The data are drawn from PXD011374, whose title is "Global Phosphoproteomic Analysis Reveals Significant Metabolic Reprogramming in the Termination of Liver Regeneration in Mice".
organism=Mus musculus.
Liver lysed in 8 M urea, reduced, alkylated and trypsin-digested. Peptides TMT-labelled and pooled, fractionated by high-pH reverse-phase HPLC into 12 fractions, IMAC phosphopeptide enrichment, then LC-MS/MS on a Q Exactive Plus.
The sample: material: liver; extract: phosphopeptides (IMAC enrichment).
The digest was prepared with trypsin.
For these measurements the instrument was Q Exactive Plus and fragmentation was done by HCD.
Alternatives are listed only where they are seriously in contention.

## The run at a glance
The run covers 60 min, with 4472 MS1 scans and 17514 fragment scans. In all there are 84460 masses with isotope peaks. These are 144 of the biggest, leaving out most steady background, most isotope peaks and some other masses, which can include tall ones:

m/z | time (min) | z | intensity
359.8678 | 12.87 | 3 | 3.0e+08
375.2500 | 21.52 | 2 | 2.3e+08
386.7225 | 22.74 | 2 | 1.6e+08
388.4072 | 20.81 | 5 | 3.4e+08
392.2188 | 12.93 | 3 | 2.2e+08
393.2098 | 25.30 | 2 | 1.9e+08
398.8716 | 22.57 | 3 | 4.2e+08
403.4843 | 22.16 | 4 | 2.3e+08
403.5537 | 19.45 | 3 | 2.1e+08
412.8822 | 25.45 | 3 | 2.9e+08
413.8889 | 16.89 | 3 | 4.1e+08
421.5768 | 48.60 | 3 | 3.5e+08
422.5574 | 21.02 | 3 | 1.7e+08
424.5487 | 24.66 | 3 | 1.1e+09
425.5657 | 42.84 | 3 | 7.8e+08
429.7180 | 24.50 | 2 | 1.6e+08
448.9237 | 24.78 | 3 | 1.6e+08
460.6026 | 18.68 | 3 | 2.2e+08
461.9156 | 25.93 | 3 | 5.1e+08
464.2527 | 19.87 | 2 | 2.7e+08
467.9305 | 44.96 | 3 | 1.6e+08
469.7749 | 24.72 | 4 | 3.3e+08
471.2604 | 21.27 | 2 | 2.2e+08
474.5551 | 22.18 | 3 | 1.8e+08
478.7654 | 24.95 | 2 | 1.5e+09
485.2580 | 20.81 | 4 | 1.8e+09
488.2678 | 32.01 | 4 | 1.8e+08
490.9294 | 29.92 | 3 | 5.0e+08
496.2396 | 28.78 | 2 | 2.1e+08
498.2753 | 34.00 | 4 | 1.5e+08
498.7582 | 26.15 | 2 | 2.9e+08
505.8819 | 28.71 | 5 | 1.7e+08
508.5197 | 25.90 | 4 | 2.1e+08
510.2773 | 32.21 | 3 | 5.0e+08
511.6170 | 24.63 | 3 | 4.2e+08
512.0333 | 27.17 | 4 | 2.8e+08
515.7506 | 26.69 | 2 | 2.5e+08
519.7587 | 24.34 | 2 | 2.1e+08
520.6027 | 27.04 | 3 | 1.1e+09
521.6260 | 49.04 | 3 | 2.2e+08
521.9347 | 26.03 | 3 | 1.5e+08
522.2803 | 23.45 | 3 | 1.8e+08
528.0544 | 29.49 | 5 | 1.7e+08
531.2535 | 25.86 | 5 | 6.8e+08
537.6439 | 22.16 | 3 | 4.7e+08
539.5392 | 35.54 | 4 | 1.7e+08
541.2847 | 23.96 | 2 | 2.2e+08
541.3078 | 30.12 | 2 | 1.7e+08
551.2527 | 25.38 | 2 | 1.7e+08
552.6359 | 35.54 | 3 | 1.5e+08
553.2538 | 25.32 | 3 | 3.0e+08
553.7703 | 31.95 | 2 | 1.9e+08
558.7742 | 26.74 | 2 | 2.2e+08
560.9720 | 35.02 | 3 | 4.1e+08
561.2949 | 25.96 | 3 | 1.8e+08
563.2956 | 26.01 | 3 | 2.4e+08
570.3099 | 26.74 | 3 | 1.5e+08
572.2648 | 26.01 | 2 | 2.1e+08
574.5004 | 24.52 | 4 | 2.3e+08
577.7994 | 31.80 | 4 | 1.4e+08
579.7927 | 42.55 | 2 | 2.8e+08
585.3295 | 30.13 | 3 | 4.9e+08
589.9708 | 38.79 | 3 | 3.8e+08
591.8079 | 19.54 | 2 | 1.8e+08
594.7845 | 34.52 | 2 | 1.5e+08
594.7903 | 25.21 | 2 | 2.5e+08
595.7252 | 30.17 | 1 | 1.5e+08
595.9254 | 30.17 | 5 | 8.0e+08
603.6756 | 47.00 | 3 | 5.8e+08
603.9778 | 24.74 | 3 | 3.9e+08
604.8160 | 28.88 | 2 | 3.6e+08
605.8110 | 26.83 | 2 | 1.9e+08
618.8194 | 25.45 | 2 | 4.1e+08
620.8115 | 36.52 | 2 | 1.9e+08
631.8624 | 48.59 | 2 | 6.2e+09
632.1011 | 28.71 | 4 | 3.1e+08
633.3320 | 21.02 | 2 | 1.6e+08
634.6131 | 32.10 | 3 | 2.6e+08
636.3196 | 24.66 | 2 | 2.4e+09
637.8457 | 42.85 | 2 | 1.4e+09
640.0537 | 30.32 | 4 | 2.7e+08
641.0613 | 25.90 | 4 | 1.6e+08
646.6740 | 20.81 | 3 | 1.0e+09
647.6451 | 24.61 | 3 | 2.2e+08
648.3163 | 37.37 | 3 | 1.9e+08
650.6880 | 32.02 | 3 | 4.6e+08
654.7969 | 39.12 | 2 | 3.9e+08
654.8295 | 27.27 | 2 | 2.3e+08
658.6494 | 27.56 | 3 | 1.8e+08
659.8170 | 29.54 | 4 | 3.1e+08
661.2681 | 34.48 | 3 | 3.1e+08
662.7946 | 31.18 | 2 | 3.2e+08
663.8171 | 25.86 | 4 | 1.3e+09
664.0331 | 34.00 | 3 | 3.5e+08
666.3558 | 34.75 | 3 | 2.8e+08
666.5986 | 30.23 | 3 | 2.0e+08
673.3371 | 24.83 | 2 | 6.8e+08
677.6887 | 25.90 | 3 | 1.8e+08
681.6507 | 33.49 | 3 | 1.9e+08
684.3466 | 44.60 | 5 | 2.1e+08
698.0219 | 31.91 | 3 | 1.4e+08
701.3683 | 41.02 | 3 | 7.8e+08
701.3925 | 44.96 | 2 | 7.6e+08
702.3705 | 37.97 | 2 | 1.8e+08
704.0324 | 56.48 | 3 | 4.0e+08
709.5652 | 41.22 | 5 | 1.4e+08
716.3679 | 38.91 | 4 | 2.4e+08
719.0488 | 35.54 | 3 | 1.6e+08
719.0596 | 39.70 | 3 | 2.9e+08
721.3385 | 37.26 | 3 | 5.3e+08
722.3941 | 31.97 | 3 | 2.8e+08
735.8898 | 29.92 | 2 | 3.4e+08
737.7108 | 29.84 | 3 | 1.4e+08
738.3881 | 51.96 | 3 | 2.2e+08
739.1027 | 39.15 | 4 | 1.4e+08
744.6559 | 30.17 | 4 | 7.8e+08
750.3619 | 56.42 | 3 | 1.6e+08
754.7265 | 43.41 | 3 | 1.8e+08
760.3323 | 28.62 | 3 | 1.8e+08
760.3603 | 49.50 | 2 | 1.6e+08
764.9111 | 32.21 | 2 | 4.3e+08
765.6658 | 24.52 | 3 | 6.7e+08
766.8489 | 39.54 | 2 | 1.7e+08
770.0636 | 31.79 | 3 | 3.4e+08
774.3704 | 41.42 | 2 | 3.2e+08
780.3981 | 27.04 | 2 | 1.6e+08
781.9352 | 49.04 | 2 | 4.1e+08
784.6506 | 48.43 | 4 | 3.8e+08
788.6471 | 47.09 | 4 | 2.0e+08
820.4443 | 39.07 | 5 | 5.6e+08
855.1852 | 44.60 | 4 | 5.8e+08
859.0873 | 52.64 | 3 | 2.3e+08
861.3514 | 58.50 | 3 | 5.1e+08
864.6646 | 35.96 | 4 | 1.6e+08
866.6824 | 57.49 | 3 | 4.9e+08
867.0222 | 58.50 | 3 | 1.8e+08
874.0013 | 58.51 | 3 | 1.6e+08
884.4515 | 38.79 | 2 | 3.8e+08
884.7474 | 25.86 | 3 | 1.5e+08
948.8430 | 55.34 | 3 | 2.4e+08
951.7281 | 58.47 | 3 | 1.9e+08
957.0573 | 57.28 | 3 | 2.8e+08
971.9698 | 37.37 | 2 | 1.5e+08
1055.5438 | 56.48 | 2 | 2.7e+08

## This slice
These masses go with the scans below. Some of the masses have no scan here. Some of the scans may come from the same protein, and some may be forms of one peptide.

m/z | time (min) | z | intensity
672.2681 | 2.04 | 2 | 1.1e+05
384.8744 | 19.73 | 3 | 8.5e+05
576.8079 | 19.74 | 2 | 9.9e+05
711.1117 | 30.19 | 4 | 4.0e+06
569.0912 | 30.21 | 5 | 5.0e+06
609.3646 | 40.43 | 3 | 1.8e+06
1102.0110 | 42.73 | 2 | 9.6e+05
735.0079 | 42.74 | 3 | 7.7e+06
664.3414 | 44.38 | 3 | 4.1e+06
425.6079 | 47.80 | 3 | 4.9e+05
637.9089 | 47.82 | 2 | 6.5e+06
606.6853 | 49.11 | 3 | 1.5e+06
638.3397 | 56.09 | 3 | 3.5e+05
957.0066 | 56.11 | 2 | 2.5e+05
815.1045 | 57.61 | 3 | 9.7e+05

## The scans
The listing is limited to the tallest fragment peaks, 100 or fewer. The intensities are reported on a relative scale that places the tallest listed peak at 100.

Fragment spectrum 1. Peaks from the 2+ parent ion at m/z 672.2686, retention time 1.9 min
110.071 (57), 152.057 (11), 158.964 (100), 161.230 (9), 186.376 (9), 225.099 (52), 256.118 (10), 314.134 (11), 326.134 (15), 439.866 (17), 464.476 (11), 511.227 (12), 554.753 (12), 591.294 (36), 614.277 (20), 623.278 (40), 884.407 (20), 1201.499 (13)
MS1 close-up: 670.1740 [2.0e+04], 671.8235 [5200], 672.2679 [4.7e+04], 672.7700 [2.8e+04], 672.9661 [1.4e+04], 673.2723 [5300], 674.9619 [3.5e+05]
Top hit: no confident match

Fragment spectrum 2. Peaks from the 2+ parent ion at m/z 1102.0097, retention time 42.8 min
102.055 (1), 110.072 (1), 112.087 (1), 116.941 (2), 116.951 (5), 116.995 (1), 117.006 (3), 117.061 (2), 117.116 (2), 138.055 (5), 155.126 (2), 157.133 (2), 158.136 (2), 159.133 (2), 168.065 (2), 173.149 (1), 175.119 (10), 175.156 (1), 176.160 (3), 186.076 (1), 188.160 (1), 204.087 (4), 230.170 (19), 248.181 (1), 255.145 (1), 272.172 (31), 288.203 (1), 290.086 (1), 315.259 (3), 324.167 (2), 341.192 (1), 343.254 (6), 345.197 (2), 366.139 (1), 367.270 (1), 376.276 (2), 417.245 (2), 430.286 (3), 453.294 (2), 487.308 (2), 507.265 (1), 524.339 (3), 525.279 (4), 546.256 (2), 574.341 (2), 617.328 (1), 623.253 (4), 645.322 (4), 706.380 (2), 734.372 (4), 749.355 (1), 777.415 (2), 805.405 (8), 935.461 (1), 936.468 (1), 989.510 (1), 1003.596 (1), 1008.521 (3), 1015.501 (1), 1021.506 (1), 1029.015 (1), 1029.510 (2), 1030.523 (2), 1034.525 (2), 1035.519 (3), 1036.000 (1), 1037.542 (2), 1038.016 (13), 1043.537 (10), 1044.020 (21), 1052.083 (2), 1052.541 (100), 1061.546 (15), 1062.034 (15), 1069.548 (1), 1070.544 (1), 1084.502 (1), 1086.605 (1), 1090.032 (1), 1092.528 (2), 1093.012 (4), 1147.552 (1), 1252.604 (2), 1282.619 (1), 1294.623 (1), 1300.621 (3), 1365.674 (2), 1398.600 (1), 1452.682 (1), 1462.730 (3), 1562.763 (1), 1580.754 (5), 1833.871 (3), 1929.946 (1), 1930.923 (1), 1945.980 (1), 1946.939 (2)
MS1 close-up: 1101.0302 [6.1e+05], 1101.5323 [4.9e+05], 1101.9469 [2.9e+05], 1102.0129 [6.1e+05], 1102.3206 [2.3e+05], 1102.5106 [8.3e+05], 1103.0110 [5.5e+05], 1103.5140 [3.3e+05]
Top hit: [+229.1629]-LSGSC[+57.0215]APSTGFASQPSS[+79.9663]PR
How sure: high
Assignments:
  175.119 y1 +R
  272.172 y2 +P
  623.253 y5 +PSS[+79.9663]
  1398.600 y13
  343.254 b1 +[+229.1629]-L
  430.286 b2 +S
  487.308 b3 +G
  574.341 b4 +S
  734.372 b5 +C[+57.0215]
  805.405 b6 +A
  1147.552 b10
  1294.623 b11 +F
  1365.674 b12 +A
  1452.682 b13 +S
  1580.754 b14 +Q
  255.145 y2-NH3
  341.192 y3-H3PO4
  525.279 y5-H3PO4
  1015.501 y10-H3PO4
  1300.621 y13-H3PO4
  1562.763 b14-H2O
  1833.871 b17-H3PO4
  1930.923 b18-H3PO4
  315.259 a1
  777.415 a6
  1093.012 prec-H2O(2+)
  112.087 R-NH3 immonium
  230.170 whole tag

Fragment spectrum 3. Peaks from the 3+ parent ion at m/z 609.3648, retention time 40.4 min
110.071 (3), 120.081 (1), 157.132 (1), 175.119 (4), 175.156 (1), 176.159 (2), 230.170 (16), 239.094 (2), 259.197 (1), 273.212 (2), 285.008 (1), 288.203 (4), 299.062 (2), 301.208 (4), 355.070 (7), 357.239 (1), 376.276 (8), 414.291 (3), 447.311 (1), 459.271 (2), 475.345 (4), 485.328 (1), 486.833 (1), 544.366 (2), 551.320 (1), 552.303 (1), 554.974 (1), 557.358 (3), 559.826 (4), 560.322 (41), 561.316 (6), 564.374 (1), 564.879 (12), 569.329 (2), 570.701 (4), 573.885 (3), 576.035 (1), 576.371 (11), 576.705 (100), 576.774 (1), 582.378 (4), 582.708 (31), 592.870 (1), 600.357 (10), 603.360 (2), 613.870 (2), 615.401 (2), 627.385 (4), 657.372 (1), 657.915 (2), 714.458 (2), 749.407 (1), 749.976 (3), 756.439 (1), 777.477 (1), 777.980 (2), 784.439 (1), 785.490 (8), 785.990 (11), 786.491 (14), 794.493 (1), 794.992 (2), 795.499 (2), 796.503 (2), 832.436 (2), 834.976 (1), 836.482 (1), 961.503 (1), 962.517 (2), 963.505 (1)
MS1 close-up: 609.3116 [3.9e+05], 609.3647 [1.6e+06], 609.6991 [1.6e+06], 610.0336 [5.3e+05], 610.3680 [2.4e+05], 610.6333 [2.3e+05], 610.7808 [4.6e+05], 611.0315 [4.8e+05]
Top hit: [+229.1629]-AIADGVK[+229.1629]AS[+79.9663]VK[+229.1629]
How sure: very high
Assignments:
  376.276 y1 +K[+229.1629]
  475.345 y2 +V
  613.870 y7(2+)
  301.208 b1 +[+229.1629]-A
  414.291 b2 +I
  485.328 b3 +A
  600.357 b4 +D
  657.372 b5 +G
  756.439 b6 +V
  557.358 b7(2+) +K[+229.1629]
  592.870 b8(2+) +A
  544.366 y3-H3PO4
  615.401 y4-H3PO4
  486.833 y5-H3PO4(2+)
  564.879 y7-H3PO4(2+)
  657.915 y9-H3PO4(2+)
  714.458 y10-H3PO4(2+)
  627.385 b9-H3PO4(2+)
  273.212 a1
  576.705 prec-H3PO4(3+)
  603.360 prec-H2O(3+)
  230.170 whole tag

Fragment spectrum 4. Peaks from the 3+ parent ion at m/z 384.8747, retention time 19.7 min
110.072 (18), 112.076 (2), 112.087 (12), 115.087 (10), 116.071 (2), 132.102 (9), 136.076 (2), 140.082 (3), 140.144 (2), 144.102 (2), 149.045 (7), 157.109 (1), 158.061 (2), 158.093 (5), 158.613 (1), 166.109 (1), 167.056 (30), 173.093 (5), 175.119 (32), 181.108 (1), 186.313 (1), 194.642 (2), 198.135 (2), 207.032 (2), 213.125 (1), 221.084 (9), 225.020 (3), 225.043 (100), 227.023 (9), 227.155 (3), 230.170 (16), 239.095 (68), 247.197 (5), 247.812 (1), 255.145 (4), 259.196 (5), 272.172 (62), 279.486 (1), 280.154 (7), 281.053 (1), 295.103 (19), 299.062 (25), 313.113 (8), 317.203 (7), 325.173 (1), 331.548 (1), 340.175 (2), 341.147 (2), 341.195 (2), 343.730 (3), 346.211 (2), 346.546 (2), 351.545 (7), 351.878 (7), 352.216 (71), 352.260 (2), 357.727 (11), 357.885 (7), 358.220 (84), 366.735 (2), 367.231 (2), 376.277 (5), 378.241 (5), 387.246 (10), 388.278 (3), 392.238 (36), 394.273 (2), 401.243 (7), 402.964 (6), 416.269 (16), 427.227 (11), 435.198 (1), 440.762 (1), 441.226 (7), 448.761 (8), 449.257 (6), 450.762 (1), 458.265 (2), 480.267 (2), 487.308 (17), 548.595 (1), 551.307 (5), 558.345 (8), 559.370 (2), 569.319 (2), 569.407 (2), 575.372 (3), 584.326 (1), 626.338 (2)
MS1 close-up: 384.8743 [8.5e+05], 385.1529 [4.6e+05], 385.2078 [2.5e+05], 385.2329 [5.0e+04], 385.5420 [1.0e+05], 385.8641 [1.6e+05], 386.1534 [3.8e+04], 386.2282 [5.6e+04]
Top hit: [+229.1629]-SVAARS[+79.9663]PR
How sure: very high
Assignments:
  175.119 y1 +R
  272.172 y2 +P
  317.203 b1 +[+229.1629]-S
  416.269 b2 +V
  487.308 b3 +A
  558.345 b4 +A
  357.727 b5(2+) +R
  441.226 b6(2+) +S[+79.9663]
  157.109 y1-H2O
  158.093 y1-NH3
  255.145 y2-NH3
  341.195 y3-H3PO4
  392.238 b6-H3PO4(2+)
  440.762 b7-H3PO4(2+)
  388.278 a2
  352.216 prec-H3PO4(3+)
  112.087 R-NH3 immonium
  230.170 whole tag

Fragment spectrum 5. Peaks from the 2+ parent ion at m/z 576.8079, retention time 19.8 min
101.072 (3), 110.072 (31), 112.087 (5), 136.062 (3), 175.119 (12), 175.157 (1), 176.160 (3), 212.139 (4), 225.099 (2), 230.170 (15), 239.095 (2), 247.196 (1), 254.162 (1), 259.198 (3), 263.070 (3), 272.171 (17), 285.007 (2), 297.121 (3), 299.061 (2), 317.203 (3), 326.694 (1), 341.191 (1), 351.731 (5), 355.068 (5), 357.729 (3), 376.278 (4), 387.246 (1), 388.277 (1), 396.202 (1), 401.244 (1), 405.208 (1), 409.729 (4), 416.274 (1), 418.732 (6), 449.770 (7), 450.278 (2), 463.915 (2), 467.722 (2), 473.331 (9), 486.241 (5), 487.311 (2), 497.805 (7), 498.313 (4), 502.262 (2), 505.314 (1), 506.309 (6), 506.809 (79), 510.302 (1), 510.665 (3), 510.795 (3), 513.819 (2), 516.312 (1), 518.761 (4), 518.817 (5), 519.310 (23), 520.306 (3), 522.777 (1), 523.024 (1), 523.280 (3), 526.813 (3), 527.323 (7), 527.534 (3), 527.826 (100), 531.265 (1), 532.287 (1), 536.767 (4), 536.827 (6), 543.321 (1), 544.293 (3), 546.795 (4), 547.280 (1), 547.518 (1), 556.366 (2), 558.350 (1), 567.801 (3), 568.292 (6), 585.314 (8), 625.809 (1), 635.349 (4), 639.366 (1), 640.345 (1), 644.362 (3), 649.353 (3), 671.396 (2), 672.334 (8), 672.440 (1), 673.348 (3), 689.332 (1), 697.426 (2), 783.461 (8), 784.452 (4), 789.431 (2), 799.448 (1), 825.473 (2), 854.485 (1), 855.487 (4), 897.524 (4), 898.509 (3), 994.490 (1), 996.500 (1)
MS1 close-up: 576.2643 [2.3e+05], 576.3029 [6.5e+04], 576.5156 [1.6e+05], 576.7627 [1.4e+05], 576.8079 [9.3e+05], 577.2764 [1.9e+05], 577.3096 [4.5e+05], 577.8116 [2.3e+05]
Same neutral mass as scan 4, in a different charge state and at about the same time. Shared peaks include that scan's b1, b2, b3, b4, b5(2+), y1 and y2.
Top hit: [+229.1629]-SVAARS[+79.9663]PR
How sure: very high
Assignments:
  175.119 y1 +R
  272.171 y2 +P
  317.203 b1 +[+229.1629]-S
  416.274 b2 +V
  487.311 b3 +A
  558.350 b4 +A
  357.729 b5(2+) +R
  254.162 y2-H2O
  341.191 y3-H3PO4
  639.366 y6-H3PO4
  697.426 b5-NH3
  783.461 b6-H3PO4
  388.277 a2
  527.826 prec-H3PO4(2+)
  567.801 prec-H2O(2+)
  568.292 prec-NH3(2+)
  112.087 R-NH3 immonium
  230.170 whole tag

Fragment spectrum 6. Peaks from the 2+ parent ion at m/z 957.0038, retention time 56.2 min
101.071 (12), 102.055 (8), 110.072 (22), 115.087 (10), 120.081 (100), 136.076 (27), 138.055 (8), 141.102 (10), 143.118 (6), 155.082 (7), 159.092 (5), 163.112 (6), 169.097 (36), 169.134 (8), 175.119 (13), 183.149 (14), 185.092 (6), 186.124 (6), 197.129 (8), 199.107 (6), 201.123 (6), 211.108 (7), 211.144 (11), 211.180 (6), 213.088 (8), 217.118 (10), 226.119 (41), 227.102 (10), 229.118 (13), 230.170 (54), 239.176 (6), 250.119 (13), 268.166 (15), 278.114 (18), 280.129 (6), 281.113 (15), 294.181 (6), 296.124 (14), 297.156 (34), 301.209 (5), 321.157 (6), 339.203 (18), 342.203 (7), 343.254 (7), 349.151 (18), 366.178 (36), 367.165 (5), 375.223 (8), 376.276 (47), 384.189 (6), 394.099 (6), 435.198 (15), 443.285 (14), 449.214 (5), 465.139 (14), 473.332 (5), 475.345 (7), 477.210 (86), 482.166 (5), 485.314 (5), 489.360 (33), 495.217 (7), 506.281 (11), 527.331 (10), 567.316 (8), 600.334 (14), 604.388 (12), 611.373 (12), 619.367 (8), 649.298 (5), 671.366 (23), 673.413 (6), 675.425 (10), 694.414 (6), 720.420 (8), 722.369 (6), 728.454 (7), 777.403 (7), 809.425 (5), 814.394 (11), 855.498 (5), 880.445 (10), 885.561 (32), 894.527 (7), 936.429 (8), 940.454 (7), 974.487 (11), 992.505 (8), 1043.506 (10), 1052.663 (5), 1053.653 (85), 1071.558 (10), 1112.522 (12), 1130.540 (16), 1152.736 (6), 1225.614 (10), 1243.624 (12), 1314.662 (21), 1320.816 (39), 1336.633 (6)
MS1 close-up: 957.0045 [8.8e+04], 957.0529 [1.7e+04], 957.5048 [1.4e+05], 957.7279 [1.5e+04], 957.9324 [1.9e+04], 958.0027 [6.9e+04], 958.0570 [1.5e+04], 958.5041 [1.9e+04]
Top hit: [+42.0106]-SS[+79.9663]PAQPAVPAPLADLK[+229.1629]
How sure: high
Not ruled out: [+42.0106]-S[+79.9663]SPAQPAVPAPLADLK[+229.1629], very low
Assignments (top candidate):
  376.276 y1 +K[+229.1629]
  489.360 y2 +L
  604.388 y3 +D
  675.425 y4 +A
  885.561 y6 +PL
  1053.653 y8 +PA
  527.331 y8(2+)
  1320.816 y11 +PAV
  394.099 b3 +[+42.0106]-SS[+79.9663]P
  465.139 b4 +A
  296.124 b3-H3PO4
  367.165 b4-H3PO4
  495.217 b5-H3PO4
  102.055 a1
  268.166 int PAV
  297.156 int PAQ
  339.203 int AVPA
  101.071 Q immonium
  230.170 whole tag

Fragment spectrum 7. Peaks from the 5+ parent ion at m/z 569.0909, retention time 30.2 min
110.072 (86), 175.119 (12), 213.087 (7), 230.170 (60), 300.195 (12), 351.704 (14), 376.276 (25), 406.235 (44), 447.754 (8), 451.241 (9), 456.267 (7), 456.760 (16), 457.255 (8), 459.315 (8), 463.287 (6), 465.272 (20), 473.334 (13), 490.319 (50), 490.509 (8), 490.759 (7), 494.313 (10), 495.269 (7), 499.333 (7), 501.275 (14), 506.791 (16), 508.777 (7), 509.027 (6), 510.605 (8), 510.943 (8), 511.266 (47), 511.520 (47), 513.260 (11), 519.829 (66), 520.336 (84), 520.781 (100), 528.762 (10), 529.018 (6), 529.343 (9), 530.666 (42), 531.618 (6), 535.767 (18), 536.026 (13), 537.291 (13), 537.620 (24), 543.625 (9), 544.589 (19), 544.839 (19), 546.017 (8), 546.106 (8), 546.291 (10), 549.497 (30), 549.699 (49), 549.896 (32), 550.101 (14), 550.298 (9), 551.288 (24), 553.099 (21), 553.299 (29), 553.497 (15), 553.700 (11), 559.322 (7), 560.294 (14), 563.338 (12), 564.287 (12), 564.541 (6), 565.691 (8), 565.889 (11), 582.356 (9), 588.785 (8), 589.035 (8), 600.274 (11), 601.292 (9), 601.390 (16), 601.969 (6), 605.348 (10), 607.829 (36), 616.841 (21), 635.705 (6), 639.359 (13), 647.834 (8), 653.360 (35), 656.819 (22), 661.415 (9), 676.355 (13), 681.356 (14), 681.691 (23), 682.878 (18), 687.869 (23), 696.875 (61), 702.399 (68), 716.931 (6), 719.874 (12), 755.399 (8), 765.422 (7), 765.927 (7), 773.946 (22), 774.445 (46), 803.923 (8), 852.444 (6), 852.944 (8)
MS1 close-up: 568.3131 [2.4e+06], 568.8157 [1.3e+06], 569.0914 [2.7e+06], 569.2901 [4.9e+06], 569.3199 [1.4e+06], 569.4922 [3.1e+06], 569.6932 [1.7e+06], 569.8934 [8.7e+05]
Top hit: [+229.1629]-VGGRPDTQPPASHLC[+57.0215]RT[+79.9663]PDNK[+229.1629]
How sure: very high
Assignments:
  376.276 y1 +K[+229.1629]
  490.319 y2 +N
  605.348 y3 +D
  702.399 y4 +P
  351.704 y4(2+)
  600.274 y7(2+) +C[+57.0215]RT[+79.9663]
  656.819 y8(2+) +L
  601.292 y13(3+)
  300.195 b4(2+)
  406.235 b6(2+) +PD
  456.760 b7(2+) +T
  653.360 b11(2+)
  696.875 b12(2+) +S
  510.605 b13(3+) +H
  551.288 y7-H3PO4(2+)
  607.829 y8-H3PO4(2+)
  676.355 y9-H3PO4(2+)
  719.874 y10-H3PO4(2+)
  755.399 y11-H3PO4(2+)
  803.923 y12-H3PO4(2+)
  852.444 y13-H3PO4(2+)
  582.356 b4-NH3
  447.754 b7-H2O(2+)
  687.869 b12-H2O(2+)
  549.497 prec-H3PO4(5+)
  565.691 prec-NH3(5+)
  110.072 H immonium
  230.170 whole tag
  510.943 b13(3+)+i
  549.699 prec-H3PO4(5+)+i
  549.896 prec-H3PO4(5+)+2i
  550.101 prec-H3PO4(5+)+3i
  565.889 prec-NH3(5+)+i
  852.944 y13-H3PO4(2+)+i

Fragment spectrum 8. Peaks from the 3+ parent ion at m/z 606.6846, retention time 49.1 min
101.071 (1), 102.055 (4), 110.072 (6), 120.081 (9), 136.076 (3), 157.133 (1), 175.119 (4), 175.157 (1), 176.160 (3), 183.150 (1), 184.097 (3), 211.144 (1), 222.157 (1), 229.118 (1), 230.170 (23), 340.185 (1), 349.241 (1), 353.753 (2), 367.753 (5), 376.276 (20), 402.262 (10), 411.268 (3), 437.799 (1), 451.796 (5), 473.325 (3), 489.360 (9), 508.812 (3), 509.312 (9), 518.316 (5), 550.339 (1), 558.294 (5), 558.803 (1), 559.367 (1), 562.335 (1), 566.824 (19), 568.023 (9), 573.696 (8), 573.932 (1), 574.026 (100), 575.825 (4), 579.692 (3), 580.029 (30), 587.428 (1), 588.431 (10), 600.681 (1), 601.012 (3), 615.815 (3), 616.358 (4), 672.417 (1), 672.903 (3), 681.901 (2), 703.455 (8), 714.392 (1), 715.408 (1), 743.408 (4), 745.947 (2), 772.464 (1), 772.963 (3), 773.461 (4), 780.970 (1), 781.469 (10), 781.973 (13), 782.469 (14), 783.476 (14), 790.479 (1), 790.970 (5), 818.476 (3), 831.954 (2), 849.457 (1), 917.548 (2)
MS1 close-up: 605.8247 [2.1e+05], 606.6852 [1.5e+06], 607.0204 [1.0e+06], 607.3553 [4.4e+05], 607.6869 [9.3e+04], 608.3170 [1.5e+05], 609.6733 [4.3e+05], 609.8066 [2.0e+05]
Top hit: [+229.1629]-FK[+229.1629]S[+79.9663]VDDVIK[+229.1629]
How sure: very high
Assignments:
  376.276 y1 +K[+229.1629]
  489.360 y2 +I
  588.431 y3 +V
  703.455 y4 +D
  818.476 y5 +D
  917.548 y6 +V
  367.753 b2(2+) +[+229.1629]-FK[+229.1629]
  558.294 b5(2+) +S[+79.9663]VD
  615.815 b6(2+) +D
  672.417 y8-H3PO4(2+)
  402.262 b3-H3PO4(2+)
  451.796 b4-H3PO4(2+)
  509.312 b5-H3PO4(2+)
  566.824 b6-H3PO4(2+)
  616.358 b7-H3PO4(2+)
  672.903 b8-H3PO4(2+)
  349.241 a1
  574.026 prec-H3PO4(3+)
  600.681 prec-H2O(3+)
  601.012 prec-NH3(3+)
  120.081 F immonium
  230.170 whole tag

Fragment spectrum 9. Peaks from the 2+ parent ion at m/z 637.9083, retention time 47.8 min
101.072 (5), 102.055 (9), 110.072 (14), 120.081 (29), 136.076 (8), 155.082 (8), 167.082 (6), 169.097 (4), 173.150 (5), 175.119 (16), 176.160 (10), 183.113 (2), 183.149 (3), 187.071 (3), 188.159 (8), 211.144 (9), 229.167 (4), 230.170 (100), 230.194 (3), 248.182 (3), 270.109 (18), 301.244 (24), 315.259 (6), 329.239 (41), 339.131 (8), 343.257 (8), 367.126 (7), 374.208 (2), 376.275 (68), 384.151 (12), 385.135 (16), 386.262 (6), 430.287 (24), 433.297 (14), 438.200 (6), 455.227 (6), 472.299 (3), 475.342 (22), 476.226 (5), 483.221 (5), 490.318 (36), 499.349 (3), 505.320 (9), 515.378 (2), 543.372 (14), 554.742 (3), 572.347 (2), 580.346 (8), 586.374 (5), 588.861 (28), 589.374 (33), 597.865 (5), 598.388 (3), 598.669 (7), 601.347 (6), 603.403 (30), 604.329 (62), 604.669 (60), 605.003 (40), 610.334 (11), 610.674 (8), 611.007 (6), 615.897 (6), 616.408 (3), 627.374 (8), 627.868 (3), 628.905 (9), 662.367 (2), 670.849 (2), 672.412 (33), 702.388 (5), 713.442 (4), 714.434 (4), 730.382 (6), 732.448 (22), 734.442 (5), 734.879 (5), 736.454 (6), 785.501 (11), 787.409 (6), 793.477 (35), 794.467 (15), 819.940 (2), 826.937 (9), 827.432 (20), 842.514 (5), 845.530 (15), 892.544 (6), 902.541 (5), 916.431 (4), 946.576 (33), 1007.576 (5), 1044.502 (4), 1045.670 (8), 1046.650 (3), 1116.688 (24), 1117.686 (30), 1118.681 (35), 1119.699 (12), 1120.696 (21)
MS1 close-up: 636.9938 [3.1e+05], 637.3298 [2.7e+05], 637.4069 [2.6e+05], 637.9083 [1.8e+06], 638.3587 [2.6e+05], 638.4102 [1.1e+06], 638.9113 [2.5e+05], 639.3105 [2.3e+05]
Top hit: [+229.1629]-VTLELGGK[+229.1629]
How sure: high
Assignments:
  376.275 y1 +K[+229.1629]
  433.297 y2 +G
  490.318 y3 +G
  603.403 y4 +L
  732.448 y5 +E
  845.530 y6 +L
  946.576 y7 +T
  329.239 b1 +[+229.1629]-V
  430.287 b2 +T
  543.372 b3 +L
  672.412 b4 +E
  785.501 b5 +L
  842.514 b6 +G
  586.374 y4-NH3
  714.434 y5-H2O
  301.244 a1
  515.378 a3
  628.905 prec-H2O(2+)
  102.055 E immonium
  230.170 whole tag

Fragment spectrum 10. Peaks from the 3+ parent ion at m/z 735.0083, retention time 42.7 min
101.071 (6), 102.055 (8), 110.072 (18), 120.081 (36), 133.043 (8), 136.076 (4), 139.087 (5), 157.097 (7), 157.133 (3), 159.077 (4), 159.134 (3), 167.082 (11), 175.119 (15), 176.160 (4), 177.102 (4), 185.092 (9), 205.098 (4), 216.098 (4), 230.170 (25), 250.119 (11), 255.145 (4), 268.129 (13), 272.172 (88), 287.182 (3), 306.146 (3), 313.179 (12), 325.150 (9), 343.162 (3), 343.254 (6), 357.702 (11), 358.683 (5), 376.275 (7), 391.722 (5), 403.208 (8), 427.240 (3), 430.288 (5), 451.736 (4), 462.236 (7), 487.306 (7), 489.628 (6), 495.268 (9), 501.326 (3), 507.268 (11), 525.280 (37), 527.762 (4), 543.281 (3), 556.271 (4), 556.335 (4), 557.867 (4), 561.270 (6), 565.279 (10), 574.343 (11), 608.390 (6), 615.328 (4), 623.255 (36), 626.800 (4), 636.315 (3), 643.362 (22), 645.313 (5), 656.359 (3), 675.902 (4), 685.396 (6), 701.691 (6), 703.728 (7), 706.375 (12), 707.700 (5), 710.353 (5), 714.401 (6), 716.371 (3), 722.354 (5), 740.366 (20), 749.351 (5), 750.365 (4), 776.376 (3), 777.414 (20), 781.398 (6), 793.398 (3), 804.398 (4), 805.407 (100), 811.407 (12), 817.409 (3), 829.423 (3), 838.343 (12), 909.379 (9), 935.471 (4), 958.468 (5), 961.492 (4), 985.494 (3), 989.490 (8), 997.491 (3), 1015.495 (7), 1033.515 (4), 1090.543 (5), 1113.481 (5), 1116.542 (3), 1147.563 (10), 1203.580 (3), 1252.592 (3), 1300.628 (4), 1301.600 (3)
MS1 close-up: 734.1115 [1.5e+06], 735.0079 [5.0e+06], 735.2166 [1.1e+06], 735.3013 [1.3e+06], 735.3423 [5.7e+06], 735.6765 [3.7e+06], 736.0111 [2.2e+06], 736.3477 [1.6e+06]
The same neutral mass as scan 2, in a different charge state and at about the same time. Recurring here: scan 2's b2, b3, b4, b6, b10, y1, y2 and y5.
Top hit: [+229.1629]-LSGSC[+57.0215]APSTGFASQPSS[+79.9663]PR
How sure: high
Assignments:
  175.119 y1 +R
  272.172 y2 +P
  623.255 y5 +PSS[+79.9663]
  838.343 y7 +SQ
  909.379 y8 +A
  1113.481 y10 +GF
  343.254 b1 +[+229.1629]-L
  430.288 b2 +S
  487.306 b3 +G
  574.343 b4 +S
  805.407 b6 +C[+57.0215]A
  989.490 b8 +PS
  1090.543 b9 +T
  1147.563 b10 +G
  255.145 y2-NH3
  525.280 y5-H3PO4
  740.366 y7-H3PO4
  811.407 y8-H3PO4
  958.468 y9-H3PO4
  1015.495 y10-H3PO4
  1116.542 y11-H3PO4
  1203.580 y12-H3PO4
  1300.628 y13-H3PO4
  556.335 b4-H2O
  716.371 b5-H2O
  777.414 a6
  961.492 a8
  157.097 int PS-CO
  159.077 int TG
  167.082 int PS-H2O
  177.102 int GF-CO
  185.092 int PS
  205.098 int GF
  216.098 int SQ
  306.146 int TGF
  343.162 int PSTG
  561.270 int PSTGFA
  101.071 Q immonium
  120.081 F immonium
  133.043 C(cam) immonium
  230.170 whole tag

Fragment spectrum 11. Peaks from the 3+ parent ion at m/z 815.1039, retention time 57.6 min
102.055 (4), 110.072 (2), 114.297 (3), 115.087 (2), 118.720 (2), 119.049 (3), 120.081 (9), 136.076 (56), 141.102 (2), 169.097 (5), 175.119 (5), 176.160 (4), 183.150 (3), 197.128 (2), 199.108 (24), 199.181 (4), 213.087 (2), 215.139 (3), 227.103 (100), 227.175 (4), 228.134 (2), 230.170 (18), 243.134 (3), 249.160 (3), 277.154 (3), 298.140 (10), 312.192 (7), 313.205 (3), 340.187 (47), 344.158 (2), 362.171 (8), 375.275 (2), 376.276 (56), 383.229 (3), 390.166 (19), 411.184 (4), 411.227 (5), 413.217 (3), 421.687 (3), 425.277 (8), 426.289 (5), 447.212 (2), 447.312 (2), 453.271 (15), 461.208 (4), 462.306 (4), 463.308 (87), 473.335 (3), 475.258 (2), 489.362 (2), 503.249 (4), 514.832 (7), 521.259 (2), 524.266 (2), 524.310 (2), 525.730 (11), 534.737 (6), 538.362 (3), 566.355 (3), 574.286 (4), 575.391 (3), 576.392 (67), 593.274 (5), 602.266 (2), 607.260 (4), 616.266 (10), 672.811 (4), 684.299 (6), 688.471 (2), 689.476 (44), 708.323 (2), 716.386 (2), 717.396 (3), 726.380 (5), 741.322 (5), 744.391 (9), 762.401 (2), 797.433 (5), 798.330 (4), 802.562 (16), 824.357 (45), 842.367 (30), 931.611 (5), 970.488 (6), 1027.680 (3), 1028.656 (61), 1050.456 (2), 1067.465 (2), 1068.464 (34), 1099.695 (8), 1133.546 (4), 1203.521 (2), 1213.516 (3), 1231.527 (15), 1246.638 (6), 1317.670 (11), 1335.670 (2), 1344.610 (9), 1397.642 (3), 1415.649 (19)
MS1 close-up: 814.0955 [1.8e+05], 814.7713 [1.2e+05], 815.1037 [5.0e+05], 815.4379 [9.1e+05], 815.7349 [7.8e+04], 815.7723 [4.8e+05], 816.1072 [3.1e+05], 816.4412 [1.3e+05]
Top hit: [+229.1629]-T[+79.9663]LC[+57.0215]GTPEYLAPEIILSK[+229.1629]
How sure: very high
Assignments:
  376.276 y1 +K[+229.1629]
  463.308 y2 +S
  576.392 y3 +L
  689.476 y4 +I
  802.562 y5 +I
  931.611 y6 +E
  1028.656 y7 +P
  514.832 y7(2+)
  1099.695 y8 +A
  411.184 b1 +[+229.1629]-T[+79.9663]
  524.266 b2 +L
  684.299 b3 +C[+57.0215]
  741.322 b4 +G
  842.367 b5 +T
  1068.464 b7 +PE
  1231.527 b8 +Y
  1344.610 b9 +L
  1415.649 b10 +A
  426.289 b2-H3PO4
  744.391 b5-H3PO4
  824.357 b5-H2O
  970.488 b7-H3PO4
  1050.456 b7-H2O
  1133.546 b8-H3PO4
  1213.516 b8-H2O
  1246.638 b9-H3PO4
  1317.670 b10-H3PO4
  1397.642 b10-H2O
  141.102 int AP-CO
  169.097 int AP
  199.108 int TP
  199.181 int II-CO
  215.139 int EI-CO
  227.103 int PE
  227.175 int II
  243.134 int EI
  249.160 int YL-CO
  277.154 int YL
  298.140 int APE
  340.187 int PEI
  390.166 int PEY
  411.227 int LAPE
  453.271 int PEII
  503.249 int PEYL
  566.355 int PEIIL
  574.286 int PEYLA
  102.055 E immonium
  136.076 Y immonium
  230.170 whole tag

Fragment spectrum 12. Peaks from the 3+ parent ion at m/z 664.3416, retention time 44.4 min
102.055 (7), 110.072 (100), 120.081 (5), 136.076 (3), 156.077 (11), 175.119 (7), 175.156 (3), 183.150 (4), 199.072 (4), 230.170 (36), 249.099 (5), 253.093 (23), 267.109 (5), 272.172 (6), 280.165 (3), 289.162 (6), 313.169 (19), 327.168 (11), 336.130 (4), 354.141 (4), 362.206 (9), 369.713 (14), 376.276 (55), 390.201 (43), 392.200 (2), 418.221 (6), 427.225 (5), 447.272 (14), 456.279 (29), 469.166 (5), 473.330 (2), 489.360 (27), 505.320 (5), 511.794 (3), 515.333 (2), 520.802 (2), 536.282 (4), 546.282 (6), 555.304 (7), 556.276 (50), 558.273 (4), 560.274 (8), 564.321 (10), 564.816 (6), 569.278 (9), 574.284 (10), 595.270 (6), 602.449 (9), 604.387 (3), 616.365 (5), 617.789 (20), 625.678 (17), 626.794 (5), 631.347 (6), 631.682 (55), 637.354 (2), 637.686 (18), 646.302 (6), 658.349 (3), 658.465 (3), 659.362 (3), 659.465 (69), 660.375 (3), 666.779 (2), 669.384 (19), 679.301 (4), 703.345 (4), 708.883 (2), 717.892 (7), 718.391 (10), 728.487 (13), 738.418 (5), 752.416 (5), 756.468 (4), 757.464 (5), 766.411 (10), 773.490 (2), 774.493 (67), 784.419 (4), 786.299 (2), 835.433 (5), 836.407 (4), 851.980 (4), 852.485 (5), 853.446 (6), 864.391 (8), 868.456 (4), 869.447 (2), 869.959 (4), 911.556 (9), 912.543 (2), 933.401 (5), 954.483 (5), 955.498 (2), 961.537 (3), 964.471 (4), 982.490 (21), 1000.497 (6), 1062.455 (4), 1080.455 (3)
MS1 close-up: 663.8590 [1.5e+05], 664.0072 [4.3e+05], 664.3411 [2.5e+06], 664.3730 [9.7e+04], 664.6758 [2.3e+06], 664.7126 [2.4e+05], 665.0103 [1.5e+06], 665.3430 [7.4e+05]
Top hit: not identified

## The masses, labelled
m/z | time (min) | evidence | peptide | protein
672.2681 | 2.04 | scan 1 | not assigned | -
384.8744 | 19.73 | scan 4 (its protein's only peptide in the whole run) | [+229.1629]-SVAARS[+79.9663]PR | Pola2 (rests on one peptide)
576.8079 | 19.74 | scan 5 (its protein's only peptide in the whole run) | [+229.1629]-SVAARS[+79.9663]PR | Pola2 (rests on one peptide)
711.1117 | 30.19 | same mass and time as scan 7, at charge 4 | [+229.1629]-VGGRPDTQPPASHLC[+57.0215]RT[+79.9663]PDNK[+229.1629] | Helb
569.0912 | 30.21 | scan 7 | [+229.1629]-VGGRPDTQPPASHLC[+57.0215]RT[+79.9663]PDNK[+229.1629] | Helb
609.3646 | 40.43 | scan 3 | [+229.1629]-AIADGVK[+229.1629]AS[+79.9663]VK[+229.1629] | Uroc1
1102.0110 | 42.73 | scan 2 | [+229.1629]-LSGSC[+57.0215]APSTGFASQPSS[+79.9663]PR | Helb
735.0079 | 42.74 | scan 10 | [+229.1629]-LSGSC[+57.0215]APSTGFASQPSS[+79.9663]PR | Helb
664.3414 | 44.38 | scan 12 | not assigned | -
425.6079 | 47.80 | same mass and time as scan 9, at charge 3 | [+229.1629]-VTLELGGK[+229.1629] | Aldh1a1 (or a close relative)
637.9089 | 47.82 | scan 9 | [+229.1629]-VTLELGGK[+229.1629] | Aldh1a1 (or a close relative)
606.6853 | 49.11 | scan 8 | [+229.1629]-FK[+229.1629]S[+79.9663]VDDVIK[+229.1629] | Aldh1a1
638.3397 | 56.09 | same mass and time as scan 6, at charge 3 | [+42.0106]-SS[+79.9663]PAQPAVPAPLADLK[+229.1629] (site uncertain) | Aldh1a1
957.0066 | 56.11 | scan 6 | [+42.0106]-SS[+79.9663]PAQPAVPAPLADLK[+229.1629] (site uncertain) | Aldh1a1
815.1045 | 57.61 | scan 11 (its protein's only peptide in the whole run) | [+229.1629]-T[+79.9663]LC[+57.0215]GTPEYLAPEIILSK[+229.1629] | Prkaca (or a close relative) (rests on one peptide)

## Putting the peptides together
- Scans 2, 7 and 10: 2 peptides of DNA helicase B (Helb, Q6NVF4). These scans cover residues 930-969 of its 1074 residues.
- Scans 6, 8 and 9: 3 peptides of Aldehyde dehydrogenase 1A1 (Aldh1a1, P24549). These scans cover residues 2-17, 266-273 and 411-419 of its 501 residues. 1 of the peptides could also come from a close relative.